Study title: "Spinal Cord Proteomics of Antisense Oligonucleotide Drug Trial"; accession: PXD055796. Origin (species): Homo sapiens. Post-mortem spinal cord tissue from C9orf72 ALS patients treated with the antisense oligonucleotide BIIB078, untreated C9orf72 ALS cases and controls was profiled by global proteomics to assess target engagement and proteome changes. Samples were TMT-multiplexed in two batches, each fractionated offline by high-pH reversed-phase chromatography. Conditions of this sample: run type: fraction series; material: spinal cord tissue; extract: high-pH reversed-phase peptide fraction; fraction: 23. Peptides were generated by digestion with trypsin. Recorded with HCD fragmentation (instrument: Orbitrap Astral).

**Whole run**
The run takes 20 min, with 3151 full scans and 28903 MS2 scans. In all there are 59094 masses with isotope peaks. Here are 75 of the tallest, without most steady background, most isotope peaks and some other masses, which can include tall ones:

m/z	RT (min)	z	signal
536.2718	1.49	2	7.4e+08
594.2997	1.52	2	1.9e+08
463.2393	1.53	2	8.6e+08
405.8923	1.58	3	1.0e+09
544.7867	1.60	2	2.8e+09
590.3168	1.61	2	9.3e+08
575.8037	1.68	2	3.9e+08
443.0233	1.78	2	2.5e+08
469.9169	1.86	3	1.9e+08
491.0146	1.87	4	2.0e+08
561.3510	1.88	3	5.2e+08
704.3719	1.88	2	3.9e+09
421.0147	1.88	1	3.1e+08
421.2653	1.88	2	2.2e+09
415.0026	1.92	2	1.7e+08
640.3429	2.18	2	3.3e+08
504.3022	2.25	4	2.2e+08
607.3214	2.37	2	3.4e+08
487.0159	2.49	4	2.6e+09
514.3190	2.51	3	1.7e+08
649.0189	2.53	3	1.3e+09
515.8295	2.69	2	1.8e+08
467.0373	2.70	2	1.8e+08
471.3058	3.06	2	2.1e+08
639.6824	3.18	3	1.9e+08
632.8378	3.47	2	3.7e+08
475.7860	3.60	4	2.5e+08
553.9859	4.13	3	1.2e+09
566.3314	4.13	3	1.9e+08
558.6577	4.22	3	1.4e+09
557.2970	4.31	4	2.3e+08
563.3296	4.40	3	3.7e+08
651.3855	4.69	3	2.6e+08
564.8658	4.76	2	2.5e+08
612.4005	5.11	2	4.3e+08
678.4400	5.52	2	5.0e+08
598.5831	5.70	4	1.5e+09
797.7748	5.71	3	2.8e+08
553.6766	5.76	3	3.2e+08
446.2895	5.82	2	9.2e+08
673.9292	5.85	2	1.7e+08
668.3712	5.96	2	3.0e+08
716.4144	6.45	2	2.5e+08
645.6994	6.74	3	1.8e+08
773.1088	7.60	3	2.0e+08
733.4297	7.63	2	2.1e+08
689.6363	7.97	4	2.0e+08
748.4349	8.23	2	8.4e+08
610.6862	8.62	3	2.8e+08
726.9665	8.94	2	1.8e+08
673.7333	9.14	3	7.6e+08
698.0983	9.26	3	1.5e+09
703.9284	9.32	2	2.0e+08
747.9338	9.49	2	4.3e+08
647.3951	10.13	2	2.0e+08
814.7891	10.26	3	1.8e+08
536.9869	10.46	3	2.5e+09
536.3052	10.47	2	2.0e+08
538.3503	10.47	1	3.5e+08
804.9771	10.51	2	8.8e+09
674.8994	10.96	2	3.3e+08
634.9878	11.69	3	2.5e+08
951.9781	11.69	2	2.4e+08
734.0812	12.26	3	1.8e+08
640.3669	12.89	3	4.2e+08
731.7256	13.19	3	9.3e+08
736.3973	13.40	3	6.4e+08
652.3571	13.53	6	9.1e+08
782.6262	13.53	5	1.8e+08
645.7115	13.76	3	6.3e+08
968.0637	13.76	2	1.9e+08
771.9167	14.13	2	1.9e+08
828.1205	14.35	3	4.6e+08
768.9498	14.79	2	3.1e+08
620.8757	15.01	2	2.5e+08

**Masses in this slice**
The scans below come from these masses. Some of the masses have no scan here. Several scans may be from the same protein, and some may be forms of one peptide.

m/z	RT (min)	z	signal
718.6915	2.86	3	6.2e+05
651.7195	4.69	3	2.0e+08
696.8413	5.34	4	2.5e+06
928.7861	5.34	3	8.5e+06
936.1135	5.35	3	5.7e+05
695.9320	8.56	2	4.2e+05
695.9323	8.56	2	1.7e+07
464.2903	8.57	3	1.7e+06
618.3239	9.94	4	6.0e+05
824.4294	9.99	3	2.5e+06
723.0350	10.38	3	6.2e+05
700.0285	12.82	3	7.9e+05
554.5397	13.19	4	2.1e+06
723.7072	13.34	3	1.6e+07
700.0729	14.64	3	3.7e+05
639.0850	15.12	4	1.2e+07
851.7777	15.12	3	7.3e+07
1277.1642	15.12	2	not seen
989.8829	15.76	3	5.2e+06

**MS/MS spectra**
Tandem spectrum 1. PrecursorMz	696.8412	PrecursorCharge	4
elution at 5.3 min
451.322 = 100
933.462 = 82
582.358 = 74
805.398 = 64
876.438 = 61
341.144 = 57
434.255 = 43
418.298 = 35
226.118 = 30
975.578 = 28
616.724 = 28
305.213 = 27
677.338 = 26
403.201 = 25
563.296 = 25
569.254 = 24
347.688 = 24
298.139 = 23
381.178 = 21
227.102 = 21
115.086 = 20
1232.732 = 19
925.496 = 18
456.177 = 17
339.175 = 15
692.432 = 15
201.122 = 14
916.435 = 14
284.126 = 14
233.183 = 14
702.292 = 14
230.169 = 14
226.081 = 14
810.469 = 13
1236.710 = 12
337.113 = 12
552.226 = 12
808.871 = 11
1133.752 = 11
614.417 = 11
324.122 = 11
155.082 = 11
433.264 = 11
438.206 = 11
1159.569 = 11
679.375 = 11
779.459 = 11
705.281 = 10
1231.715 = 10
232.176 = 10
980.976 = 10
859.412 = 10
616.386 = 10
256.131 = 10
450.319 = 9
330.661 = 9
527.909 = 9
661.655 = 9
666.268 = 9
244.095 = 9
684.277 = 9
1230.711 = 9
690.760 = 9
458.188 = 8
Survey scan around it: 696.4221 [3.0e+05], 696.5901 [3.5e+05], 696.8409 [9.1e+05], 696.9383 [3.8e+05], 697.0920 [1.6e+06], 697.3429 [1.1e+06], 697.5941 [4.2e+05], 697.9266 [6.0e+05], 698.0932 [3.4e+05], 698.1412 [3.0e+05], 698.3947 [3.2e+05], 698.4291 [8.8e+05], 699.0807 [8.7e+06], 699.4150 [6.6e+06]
Peak annotations: 155.082 [int GP], 226.118 [int PQ], 227.102 [int PE], 284.126 [int GPE], 298.139 [int PEA], 305.213 [cleaved tag], 341.144 [int DPQ], 434.255 [b1], 451.322 [y1], 563.296 [b2], 569.254 [int PQDLD], 582.358 [y2], 677.338 [b3], 679.375 [y3-18], 805.398 [b4], 810.469 [y4], 859.412 [b5-17], 876.438 [b5], 916.435 [b6-17], 925.496 [y5], 933.462 [b6], 1159.569 [b8]
Suggested sequence: [+304.2071]-EENQAGPEATTSDPQDLDMK[+304.2071] (prob. 0.99)

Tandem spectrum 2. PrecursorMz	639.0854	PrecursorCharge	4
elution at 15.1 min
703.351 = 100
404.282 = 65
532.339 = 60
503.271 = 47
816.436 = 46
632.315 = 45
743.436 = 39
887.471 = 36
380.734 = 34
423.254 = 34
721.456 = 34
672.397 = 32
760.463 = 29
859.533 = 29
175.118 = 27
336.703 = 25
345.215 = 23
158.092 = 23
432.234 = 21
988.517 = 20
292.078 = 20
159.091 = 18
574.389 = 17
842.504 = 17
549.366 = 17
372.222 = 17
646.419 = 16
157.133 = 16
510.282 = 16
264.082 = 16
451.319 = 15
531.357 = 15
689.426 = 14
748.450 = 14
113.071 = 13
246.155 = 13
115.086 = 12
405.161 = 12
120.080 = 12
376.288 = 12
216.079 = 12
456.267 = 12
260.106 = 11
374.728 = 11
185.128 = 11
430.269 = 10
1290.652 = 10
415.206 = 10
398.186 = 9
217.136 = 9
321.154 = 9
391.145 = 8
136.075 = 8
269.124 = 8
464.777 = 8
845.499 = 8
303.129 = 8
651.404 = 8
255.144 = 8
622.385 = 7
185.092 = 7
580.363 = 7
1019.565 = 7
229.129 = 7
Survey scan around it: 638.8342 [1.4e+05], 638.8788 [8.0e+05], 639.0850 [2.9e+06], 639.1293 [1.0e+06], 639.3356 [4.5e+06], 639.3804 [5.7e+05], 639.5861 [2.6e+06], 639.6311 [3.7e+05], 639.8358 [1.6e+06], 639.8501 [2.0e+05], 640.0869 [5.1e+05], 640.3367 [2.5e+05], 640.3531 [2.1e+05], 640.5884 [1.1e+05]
Peak annotations: 157.133 [int AI-28], 158.092 [y1-17], 159.091 [Imm-W], 175.118 [y1], 185.128 [int AI], 229.129 [y2-17], 246.155 [y2], 260.106 [int VC[+57.0215]], 264.082 [int C[+57.0215]M-28], 292.078 [int C[+57.0215]M], 303.129 [int SNT], 336.703 [b3-17(2+)], 345.215 [b3(2+)], 372.222 [b4-17(2+)], 376.288 [a1], 380.734 [b4(2+)], 391.145 [int VC[+57.0215]M], 404.282 [b1], 405.161 [int C[+57.0215]ML], 415.206 [y3-17], 430.269 [b5(2+)], 432.234 [y3], 503.271 [y4], 510.282 [b6(2+)], 532.339 [b2], 632.315 [y5], 672.397 [b3-17], 689.426 [b3], 703.351 [y6], 743.436 [b4-17], 760.463 [b4], 816.436 [y7], 842.504 [b5-17], 859.533 [b5], 887.471 [y8], 988.517 [y9], 1019.565 [b6], 1290.652 [y12]
Suggested sequence: [+304.2071]-VQR[+0.9840]AVC[+57.0215]MLSNTTAIAEAWAR (prob. 0.90)

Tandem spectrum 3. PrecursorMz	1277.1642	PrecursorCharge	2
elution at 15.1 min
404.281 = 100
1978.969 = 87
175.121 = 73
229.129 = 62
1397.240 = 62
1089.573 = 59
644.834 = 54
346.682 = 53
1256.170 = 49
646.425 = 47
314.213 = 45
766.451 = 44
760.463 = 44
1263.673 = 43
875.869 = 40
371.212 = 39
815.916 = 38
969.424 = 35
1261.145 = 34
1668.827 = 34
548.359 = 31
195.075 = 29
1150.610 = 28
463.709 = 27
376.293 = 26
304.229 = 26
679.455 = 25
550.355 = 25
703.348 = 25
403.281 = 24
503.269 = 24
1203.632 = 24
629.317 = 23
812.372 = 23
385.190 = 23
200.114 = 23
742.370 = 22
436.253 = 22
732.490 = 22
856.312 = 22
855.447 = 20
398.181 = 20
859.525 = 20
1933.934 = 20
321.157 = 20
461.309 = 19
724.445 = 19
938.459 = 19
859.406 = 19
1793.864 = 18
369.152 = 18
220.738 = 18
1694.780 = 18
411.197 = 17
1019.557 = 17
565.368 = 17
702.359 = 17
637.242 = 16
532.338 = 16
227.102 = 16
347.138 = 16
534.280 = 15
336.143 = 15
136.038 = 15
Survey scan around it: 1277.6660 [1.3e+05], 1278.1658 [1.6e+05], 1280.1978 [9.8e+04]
Same neutral mass as scan 2, in a different charge state and at about the same time. Shared peaks include that scan's b1, b2, b4, b5, b6, y1, y4 and y6.
Peak annotations: 175.121 [y1], 229.129 [y2-17], 376.293 [a1], 404.281 [b1], 503.269 [y4], 532.338 [b2], 702.359 [y13(2+)], 703.348 [y6], 760.463 [b4], 859.525 [b5], 1019.557 [b6], 1089.573 [y10], 1150.610 [b7], 1203.632 [y11], 1263.673 [b8], 1694.780 [y15], 1793.864 [y16]
Suggested sequence: [+304.2071]-VQR[+0.9840]AVC[+57.0215]MLSNTTAIAEAWAR (prob. 0.90)

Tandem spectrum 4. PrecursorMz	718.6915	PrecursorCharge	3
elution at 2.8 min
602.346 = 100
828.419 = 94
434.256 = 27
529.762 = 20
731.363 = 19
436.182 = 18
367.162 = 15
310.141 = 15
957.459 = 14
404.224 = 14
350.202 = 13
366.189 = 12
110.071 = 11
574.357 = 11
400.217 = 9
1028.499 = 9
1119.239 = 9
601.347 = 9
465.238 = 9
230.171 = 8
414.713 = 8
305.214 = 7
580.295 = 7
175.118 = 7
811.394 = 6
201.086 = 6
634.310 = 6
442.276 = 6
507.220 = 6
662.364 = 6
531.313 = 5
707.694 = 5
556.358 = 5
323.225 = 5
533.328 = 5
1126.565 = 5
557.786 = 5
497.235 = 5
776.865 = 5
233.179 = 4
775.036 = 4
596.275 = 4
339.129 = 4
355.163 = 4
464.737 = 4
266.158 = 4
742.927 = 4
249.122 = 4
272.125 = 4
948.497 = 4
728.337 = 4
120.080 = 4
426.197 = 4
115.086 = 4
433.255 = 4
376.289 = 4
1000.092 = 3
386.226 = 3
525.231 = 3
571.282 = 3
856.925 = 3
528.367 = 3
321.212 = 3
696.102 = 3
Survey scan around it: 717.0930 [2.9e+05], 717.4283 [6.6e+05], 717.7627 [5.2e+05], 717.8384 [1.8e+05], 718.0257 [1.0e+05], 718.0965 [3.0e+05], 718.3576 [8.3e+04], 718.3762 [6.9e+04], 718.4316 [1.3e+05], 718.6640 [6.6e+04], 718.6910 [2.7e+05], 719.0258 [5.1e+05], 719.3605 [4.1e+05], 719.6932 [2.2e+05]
Peak annotations: 175.118 [y1], 201.086 [int AE], 272.125 [int AAE], 305.214 [cleaved tag], 310.141 [int PPN[+0.9840]], 366.189 [y7(2+)], 367.162 [int PPN[+0.9840]G], 404.224 [y4], 414.713 [y8(2+)], 434.256 [b1], 525.231 [int PPN[+0.9840]GSA], 531.313 [b2], 602.346 [b3], 634.310 [y6], 728.337 [y15(2+)], 731.363 [y7], 776.865 [y16(2+)], 811.394 [y8-17], 828.419 [y8], 957.459 [y9], 1028.499 [y10], 1126.565 [b9]
Suggested sequence: [+304.2071]-EPAPPN[+0.9840]GSAAEPPTEAASR (prob. 0.90)

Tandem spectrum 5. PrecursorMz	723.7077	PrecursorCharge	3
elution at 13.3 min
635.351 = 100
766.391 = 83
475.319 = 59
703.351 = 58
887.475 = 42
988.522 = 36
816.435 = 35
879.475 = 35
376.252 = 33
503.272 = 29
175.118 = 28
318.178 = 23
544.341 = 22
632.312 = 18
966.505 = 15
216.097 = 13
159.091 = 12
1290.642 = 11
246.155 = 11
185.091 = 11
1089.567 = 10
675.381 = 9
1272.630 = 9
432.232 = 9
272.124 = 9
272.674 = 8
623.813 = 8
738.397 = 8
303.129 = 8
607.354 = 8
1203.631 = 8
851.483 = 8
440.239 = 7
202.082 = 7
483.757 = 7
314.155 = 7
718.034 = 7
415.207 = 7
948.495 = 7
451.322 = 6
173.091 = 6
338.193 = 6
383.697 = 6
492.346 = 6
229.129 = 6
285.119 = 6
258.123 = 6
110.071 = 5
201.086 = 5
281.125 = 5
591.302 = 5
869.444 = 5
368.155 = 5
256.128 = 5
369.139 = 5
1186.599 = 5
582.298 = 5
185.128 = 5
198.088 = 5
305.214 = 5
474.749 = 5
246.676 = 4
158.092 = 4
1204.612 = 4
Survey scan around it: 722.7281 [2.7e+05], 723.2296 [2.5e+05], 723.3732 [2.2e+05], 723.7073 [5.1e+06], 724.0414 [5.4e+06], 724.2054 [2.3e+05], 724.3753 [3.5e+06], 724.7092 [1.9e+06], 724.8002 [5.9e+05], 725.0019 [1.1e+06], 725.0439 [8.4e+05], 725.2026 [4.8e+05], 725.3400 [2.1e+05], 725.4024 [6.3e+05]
Compared with scan 2, this peptide measures about 384.21 Da lighter. Recurring here: that scan's y3, y4, y5, y6, y7, y8, y9 and y12. Shifted by that mass: that scan's b4 to 376.252 (b1 here), b5 to 475.319 (b2 here), b6 to 635.351 (b3 here).
Peak annotations: 158.092 [y1-17], 159.091 [Imm-W], 173.091 [int TA], 175.118 [y1], 185.128 [int AI], 198.088 [int NT-18], 201.086 [int AE], 202.082 [int SN], 216.097 [int NT], 229.129 [y2-17], 246.155 [y2], 258.123 [int AW], 272.124 [int AEA], 285.119 [int SNT-18], 303.129 [int SNT], 305.214 [cleaved tag], 376.252 [b1], 415.207 [y3-17], 432.232 [y3], 475.319 [b2], 503.272 [y4], 607.354 [a3], 632.312 [y5], 635.351 [b3], 703.351 [y6], 718.034 [parent-17(3+)], 738.397 [a4], 766.391 [b4], 816.435 [y7], 851.483 [a5], 879.475 [b5], 887.475 [y8], 948.495 [b6-18], 966.505 [b6], 988.522 [y9], 1089.567 [y10], 1272.630 [y12-18], 1290.642 [y12]
Suggested sequence: [+304.2071]-AVC[+57.0215]MLSNTTAIAEAWAR (prob. 0.99)

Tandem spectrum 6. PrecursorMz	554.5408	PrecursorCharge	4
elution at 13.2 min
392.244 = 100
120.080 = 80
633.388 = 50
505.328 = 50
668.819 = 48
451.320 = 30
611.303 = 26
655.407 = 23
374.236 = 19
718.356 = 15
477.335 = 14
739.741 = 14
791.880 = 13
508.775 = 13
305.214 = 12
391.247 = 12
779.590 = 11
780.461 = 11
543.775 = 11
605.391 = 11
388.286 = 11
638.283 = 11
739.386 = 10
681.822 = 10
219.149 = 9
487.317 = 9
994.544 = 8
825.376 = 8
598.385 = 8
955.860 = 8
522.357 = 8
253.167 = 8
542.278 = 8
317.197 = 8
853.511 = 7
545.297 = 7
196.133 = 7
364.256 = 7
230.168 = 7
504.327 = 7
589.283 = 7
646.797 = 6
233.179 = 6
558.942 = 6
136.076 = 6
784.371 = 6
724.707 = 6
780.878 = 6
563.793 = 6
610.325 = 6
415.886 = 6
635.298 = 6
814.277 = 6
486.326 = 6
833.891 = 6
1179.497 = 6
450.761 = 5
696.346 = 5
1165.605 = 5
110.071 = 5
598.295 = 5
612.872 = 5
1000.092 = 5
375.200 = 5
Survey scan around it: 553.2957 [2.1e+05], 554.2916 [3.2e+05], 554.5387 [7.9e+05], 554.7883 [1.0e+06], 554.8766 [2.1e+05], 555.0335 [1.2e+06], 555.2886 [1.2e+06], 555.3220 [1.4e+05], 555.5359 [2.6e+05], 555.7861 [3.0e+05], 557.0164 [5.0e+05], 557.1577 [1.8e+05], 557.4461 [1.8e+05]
Peak annotations: none
Suggested sequence: unassigned

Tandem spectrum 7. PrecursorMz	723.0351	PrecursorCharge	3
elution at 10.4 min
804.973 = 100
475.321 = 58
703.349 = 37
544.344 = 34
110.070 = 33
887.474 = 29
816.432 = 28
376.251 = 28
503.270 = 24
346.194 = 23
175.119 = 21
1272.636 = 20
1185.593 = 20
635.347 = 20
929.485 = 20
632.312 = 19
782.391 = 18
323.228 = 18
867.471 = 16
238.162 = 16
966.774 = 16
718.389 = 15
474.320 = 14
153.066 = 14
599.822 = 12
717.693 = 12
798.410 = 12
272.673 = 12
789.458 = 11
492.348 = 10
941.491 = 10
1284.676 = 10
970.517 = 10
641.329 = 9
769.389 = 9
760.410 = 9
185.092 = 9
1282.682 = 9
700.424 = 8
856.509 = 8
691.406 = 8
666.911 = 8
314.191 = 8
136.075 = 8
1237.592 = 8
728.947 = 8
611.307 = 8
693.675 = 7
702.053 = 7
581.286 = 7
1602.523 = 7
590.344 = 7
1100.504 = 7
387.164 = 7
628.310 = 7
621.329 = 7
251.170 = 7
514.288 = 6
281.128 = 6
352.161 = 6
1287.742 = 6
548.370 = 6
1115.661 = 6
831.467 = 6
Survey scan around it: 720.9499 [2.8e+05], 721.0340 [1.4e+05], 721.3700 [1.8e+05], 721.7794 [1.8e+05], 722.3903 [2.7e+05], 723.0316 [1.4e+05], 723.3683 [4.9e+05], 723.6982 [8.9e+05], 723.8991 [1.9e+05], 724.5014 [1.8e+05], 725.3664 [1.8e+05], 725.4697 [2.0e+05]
Compared with scan 5, the neutral mass is about 2.02 Da lighter. Recurring here: scan 5's b2, b3, y1, y4, y5, y6, y7 and y8.
Peak annotations: 175.119 [y1], 376.251 [b1], 387.164 [int EAW], 475.321 [b2], 503.270 [y4], 628.310 [y12-17(2+)], 632.312 [y5], 635.347 [b3], 703.349 [y6], 718.389 [b4-64], 782.391 [b4], 816.432 [y7], 831.467 [b5-64], 887.474 [y8], 970.517 [y9], 1185.593 [y11], 1272.636 [y12]
Suggested sequence: [+304.2071]-AVC[+57.0215]M[+15.9949]LSNTT[-18.0106]AIAEAWAR (prob. 0.75) / [+304.2071]-AVC[+57.0215]M[+15.9949]LSNT[-18.0106]TAIAEAWAR (prob. 0.15)

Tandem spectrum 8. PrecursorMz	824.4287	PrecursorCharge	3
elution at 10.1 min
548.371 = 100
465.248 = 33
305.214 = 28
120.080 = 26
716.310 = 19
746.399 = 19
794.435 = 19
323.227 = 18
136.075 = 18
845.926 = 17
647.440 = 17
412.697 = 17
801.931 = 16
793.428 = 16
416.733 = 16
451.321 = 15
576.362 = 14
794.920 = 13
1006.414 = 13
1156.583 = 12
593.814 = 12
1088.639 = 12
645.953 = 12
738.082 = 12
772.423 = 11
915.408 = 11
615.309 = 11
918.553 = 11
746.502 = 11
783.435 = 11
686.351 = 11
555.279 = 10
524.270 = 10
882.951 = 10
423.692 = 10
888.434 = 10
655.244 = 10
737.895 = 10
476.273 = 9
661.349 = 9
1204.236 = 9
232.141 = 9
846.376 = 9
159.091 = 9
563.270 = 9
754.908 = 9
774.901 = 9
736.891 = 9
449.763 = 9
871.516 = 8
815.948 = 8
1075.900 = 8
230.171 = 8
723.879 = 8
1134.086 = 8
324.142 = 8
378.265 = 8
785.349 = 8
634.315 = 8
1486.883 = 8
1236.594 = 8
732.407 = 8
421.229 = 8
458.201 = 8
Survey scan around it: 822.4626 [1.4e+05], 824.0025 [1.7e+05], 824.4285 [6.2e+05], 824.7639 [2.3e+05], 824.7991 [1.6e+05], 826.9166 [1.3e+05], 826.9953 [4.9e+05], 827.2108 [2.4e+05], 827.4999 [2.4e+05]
Peak annotations: 136.075 [Imm-Y], 305.214 [cleaved tag], 451.321 [y1], 548.371 [y2], 615.309 [b2], 647.440 [y3], 686.351 [b3], 746.502 [y4], 846.376 [b4], 918.553 [y6], 1006.414 [b5]
Suggested sequence: [+304.2071]-YM[+15.9949]AC[+57.0215]C[+57.0215]LLYRGDVVPK[+304.2071] via the M+2 peak (prob. 0.90)

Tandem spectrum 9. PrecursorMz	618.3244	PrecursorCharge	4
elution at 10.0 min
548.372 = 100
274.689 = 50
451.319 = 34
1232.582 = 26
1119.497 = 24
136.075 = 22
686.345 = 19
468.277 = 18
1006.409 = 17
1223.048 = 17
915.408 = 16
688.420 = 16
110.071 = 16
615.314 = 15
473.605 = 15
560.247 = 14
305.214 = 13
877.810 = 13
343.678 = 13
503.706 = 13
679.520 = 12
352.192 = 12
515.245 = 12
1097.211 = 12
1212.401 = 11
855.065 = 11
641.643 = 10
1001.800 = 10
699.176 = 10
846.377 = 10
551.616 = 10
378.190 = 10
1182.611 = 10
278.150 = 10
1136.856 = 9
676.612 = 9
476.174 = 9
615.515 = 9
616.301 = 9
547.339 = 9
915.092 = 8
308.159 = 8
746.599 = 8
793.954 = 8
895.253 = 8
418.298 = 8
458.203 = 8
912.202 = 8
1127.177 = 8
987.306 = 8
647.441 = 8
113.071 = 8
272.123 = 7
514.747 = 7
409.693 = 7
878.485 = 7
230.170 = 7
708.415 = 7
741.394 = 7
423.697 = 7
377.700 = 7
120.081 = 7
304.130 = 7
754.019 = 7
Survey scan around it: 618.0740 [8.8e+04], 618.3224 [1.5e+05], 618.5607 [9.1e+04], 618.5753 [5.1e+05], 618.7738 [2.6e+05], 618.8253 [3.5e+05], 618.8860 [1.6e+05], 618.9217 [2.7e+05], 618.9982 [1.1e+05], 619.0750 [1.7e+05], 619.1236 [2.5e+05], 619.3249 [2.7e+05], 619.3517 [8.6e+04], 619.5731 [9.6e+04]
Peak annotations: 136.075 [Imm-Y], 272.123 [int GDV], 274.689 [y2(2+)], 305.214 [cleaved tag], 451.319 [y1], 468.277 [b1], 548.372 [y2], 615.314 [b2], 647.441 [y3], 686.345 [b3], 846.377 [b4], 1006.409 [b5], 1119.497 [b6], 1232.582 [b7]
Suggested sequence: [+304.2071]-YM[+15.9949]AC[+57.0215]C[+57.0215]LLYRGDVVPK[+304.2071] via the M+1 peak (prob. 0.90)

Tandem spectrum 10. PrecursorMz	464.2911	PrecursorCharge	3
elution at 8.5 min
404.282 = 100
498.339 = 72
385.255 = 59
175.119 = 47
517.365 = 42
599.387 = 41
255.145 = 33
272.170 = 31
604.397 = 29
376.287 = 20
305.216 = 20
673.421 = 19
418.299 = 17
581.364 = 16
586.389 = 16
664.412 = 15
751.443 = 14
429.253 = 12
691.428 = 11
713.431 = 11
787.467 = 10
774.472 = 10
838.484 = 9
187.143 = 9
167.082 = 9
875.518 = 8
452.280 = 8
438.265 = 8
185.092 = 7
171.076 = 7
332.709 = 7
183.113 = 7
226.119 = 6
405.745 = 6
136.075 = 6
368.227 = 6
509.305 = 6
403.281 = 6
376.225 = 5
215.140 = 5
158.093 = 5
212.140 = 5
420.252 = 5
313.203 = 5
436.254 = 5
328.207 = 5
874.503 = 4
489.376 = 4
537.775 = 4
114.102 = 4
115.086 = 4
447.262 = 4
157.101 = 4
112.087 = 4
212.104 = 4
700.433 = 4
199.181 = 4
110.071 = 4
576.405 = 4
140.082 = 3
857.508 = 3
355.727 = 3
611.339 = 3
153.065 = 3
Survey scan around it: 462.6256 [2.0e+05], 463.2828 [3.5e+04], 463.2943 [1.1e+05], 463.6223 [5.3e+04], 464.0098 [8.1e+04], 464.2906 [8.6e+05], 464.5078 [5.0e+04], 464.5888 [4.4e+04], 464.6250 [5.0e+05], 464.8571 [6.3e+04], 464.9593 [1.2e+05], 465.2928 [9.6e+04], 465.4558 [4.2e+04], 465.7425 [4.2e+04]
Peak annotations: 112.087 [Imm-R-17], 158.093 [y1-17], 175.119 [y1], 187.143 [int TL-28], 215.140 [int TL], 255.145 [y2-17], 272.170 [y2], 305.216 [cleaved tag], 368.227 [y3-17], 376.287 [a1], 385.255 [y3], 404.282 [b1], 489.376 [a2], 498.339 [y4], 517.365 [b2], 576.405 [a3], 586.389 [b3-18], 599.387 [y5], 604.397 [b3], 673.421 [b4-18], 691.428 [b4], 700.433 [y6], 774.472 [b5-18], 787.467 [y7], 874.503 [y8], 875.518 [b6-18]
Suggested sequence: [+304.2071]-VLSSTTLLPR (prob. 0.99)

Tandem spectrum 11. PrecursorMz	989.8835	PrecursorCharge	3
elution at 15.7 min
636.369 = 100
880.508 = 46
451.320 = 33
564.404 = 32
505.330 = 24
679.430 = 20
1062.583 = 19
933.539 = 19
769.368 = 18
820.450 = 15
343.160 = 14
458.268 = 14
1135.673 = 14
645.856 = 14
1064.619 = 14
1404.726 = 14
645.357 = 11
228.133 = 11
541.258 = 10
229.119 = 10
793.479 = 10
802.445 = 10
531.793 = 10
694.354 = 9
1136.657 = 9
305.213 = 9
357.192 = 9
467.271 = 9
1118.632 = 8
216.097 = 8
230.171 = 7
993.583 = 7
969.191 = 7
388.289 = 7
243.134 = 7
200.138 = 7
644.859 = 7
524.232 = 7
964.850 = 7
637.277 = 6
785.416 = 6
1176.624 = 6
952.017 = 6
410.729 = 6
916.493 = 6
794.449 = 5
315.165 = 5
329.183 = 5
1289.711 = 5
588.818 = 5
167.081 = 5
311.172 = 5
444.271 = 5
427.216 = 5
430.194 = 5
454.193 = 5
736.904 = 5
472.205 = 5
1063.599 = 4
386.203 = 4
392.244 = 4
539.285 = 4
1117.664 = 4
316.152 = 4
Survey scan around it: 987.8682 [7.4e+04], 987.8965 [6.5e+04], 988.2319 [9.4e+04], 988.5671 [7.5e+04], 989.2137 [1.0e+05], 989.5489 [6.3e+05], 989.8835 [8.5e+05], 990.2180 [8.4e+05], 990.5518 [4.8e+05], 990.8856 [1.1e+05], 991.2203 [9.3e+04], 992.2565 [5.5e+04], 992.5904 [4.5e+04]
Peak annotations: 305.213 [cleaved tag], 392.244 [b1], 451.320 [y1], 505.330 [b2], 820.450 [b5], 933.539 [b6]
Suggested sequence: [+304.2071]-SLEADLMQLQEDLAAAERARK[+304.2071] via the M+1 peak (prob. 0.55)

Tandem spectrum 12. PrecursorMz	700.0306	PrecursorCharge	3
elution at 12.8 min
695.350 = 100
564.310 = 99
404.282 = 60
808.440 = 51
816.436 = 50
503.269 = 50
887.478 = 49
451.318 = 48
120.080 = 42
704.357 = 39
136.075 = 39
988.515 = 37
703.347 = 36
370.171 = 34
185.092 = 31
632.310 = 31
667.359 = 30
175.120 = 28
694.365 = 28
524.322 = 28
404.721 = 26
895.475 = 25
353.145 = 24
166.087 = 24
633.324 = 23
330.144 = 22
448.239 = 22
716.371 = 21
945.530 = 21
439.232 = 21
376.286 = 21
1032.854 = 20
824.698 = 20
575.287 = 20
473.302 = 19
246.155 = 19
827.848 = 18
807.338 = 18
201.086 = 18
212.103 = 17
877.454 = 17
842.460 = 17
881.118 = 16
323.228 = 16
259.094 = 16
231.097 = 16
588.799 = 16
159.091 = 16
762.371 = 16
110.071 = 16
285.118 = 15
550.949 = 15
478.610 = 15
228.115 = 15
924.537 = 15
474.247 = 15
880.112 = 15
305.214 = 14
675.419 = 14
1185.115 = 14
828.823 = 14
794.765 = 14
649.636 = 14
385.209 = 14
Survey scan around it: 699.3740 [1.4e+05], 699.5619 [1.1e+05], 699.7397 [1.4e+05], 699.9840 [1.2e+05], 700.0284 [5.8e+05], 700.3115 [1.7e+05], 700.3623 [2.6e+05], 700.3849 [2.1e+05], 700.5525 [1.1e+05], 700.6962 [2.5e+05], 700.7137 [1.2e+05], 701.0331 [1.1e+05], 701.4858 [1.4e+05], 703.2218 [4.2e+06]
Against scan 5, the neutral mass is about 71.03 Da lighter. Recurring here: scan 5's y1, y2, y4, y5, y6, y7, y8 and y9. Moved by the same mass: that scan's b2 to 404.282 (b1 here), b3 to 564.310 (b2 here), b4 to 695.350 (b3 here), b5 to 808.440 (b4 here), b6 to 895.475 (b5 here).
Peak annotations: 159.091 [Imm-W], 175.120 [y1], 201.086 [int AE], 246.155 [y2], 305.214 [cleaved tag], 376.286 [a1], 385.209 [int AIAE], 404.282 [b1], 503.269 [y4], 564.310 [b2], 632.310 [y5], 667.359 [a3], 694.365 [parent-17(3+)], 695.350 [b3], 703.347 [y6], 808.440 [b4], 816.436 [y7], 877.454 [b5-18], 887.478 [y8], 895.475 [b5], 988.515 [y9]
Suggested sequence: [+304.2071]-VC[+57.0215]MLSNTTAIAEAWAR (prob. 0.99)

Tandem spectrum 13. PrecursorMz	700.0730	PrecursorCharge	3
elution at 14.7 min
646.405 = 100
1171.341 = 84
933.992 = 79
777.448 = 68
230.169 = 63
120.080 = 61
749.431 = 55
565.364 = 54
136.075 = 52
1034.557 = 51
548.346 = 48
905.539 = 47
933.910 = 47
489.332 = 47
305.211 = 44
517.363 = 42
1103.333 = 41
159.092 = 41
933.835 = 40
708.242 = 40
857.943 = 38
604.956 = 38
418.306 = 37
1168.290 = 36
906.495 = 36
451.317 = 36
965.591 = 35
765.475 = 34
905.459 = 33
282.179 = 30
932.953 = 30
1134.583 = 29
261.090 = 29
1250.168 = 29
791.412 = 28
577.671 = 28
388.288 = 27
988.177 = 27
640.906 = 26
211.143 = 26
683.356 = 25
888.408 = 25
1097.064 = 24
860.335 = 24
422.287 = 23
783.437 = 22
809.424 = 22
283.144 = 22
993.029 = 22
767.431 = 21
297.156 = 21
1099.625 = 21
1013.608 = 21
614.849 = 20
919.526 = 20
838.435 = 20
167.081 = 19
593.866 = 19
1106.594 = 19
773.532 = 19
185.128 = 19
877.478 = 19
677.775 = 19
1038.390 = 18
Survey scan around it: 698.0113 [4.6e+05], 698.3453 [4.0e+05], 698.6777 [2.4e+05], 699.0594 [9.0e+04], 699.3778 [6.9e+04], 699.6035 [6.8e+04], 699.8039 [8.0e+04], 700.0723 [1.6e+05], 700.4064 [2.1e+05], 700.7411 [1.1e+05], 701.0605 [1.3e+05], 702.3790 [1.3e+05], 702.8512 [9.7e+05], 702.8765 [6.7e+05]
Peak annotations: 305.211 [cleaved tag], 418.306 [b1], 451.317 [y1], 517.363 [b2], 548.346 [y2-17], 565.364 [y2], 646.405 [b3], 765.475 [y4], 777.448 [b4], 906.495 [b5], 965.591 [y6], 1034.557 [b6]
Suggested sequence: [+304.2071]-LVEMEQVLSSLNK[+304.2071] (prob. 0.99)

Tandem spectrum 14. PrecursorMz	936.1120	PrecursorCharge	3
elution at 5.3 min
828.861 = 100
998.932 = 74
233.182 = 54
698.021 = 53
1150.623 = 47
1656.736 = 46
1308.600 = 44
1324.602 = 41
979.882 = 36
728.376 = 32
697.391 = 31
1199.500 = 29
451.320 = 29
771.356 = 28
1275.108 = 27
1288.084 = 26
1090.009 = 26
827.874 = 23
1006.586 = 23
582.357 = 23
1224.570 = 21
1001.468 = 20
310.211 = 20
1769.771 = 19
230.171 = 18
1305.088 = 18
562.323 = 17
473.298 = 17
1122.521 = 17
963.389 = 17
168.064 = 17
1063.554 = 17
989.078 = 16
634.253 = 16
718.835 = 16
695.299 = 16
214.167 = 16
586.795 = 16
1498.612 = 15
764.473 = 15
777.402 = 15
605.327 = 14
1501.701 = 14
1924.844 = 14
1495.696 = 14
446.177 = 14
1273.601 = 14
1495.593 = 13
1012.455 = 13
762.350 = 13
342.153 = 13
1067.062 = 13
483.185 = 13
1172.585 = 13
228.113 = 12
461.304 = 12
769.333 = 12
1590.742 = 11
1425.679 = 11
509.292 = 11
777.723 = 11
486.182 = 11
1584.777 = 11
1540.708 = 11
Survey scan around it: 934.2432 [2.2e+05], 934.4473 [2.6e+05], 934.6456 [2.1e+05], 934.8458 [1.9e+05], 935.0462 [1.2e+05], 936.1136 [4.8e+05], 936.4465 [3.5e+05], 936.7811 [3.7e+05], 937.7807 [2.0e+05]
Peak annotations: 451.320 [y1], 582.357 [y2], 697.391 [y3], 718.835 [y10-17(2+)], 1001.468 [y16(2+)], 1122.521 [y18(2+)], 1150.623 [y7], 1656.736 [b13]
Suggested sequence: [+304.2071]-EENQAGPEATTSDPQDLDMK[+304.2071] with a sodium ion in place of a proton (+21.982 Da) (unlocalised) (prob. 0.30)

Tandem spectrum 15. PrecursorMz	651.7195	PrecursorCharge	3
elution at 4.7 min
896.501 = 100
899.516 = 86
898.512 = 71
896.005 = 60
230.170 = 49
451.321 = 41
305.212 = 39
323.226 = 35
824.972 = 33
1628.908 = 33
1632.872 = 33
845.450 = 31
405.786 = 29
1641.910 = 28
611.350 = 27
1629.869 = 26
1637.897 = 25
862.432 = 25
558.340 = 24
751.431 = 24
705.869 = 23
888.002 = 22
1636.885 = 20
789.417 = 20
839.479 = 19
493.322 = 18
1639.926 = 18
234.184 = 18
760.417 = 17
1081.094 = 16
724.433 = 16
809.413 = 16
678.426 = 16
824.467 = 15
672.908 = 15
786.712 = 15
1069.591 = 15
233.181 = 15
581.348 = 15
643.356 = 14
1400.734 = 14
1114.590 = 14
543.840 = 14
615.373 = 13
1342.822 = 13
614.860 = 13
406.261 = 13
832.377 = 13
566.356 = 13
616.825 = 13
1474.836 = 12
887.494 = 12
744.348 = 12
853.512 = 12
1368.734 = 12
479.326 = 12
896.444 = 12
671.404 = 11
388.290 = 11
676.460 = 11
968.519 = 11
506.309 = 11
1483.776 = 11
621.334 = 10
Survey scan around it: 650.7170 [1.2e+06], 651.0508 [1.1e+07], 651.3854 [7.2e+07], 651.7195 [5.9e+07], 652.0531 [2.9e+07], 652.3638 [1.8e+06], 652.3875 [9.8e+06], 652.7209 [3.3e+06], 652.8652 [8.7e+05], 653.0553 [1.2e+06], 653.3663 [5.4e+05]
Peak annotations: 305.212 [cleaved tag], 406.261 [b1], 451.321 [y1], 493.322 [b3(2+)], 611.350 [y2], 614.860 [b5(2+)], 671.404 [b6(2+)], 724.433 [y3], 751.431 [b7(2+)], 1114.590 [y6]
Suggested sequence: [+304.2071]-TK[+304.2071]FENLC[+57.0215]K[+304.2071] via the M+1 peak (prob. 0.85)

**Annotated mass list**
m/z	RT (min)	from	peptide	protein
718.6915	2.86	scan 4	[+304.2071]-EPAPPN[+0.9840]GSAAEPPTEAASR	PALM
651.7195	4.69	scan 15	[+304.2071]-TK[+304.2071]FENLC[+57.0215]K[+304.2071] via the M+1 peak	HSP90AA1 (or a close relative)
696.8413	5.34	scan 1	[+304.2071]-EENQAGPEATTSDPQDLDMK[+304.2071]	PALM
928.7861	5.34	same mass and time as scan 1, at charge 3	[+304.2071]-EENQAGPEATTSDPQDLDMK[+304.2071]	PALM
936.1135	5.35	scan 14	[+304.2071]-EENQAGPEATTSDPQDLDMK[+304.2071] and a sodium ion in place of a proton (+21.982 Da), position not fixed by the fragments (only a guess)	PALM, if the peptide is right
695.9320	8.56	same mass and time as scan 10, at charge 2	[+304.2071]-VLSSTTLLPR	PALM
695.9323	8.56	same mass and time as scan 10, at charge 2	[+304.2071]-VLSSTTLLPR	PALM
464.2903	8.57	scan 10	[+304.2071]-VLSSTTLLPR	PALM
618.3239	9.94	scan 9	[+304.2071]-YM[+15.9949]AC[+57.0215]C[+57.0215]LLYRGDVVPK[+304.2071] via the M+1 peak	TUBA1B (or a close relative)
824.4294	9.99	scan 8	[+304.2071]-YM[+15.9949]AC[+57.0215]C[+57.0215]LLYRGDVVPK[+304.2071] via the M+2 peak	TUBA1B (or a close relative)
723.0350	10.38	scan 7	[+304.2071]-AVC[+57.0215]M[+15.9949]LSNTT[-18.0106]AIAEAWAR (site uncertain)	TUBA1B (or a close relative)
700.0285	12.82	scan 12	[+304.2071]-VC[+57.0215]MLSNTTAIAEAWAR	TUBA1B (or a close relative)
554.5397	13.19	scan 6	not assigned	-
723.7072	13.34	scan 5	[+304.2071]-AVC[+57.0215]MLSNTTAIAEAWAR	TUBA1B (or a close relative)
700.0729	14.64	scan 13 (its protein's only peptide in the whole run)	[+304.2071]-LVEMEQVLSSLNK[+304.2071]	ABCA8 (rests on one peptide)
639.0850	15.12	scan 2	[+304.2071]-VQR[+0.9840]AVC[+57.0215]MLSNTTAIAEAWAR	TUBA1B (or a close relative)
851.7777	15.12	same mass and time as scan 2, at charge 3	[+304.2071]-VQR[+0.9840]AVC[+57.0215]MLSNTTAIAEAWAR	TUBA1B (or a close relative)
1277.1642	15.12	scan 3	[+304.2071]-VQR[+0.9840]AVC[+57.0215]MLSNTTAIAEAWAR	TUBA1B (or a close relative)
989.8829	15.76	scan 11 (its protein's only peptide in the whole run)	[+304.2071]-SLEADLMQLQEDLAAAERARK[+304.2071] via the M+1 peak (uncertain)	MYH11, if the peptide is right (rests on one peptide)

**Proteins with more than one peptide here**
- Scans 1, 4 and 10: 3 peptides of Paralemmin-1 (PALM, O75781). These scans cover residues 187-196 and 339-377 of its 387 residues. Scan 14 may belong here too.
- Scans 2, 3, 5, 7, 8, 9 and 12: 4 peptides of Tubulin alpha-1B chain (TUBA1B, P68363). These scans cover residues 312-326 and 371-390 of its 451 residues. Each could also come from a close relative.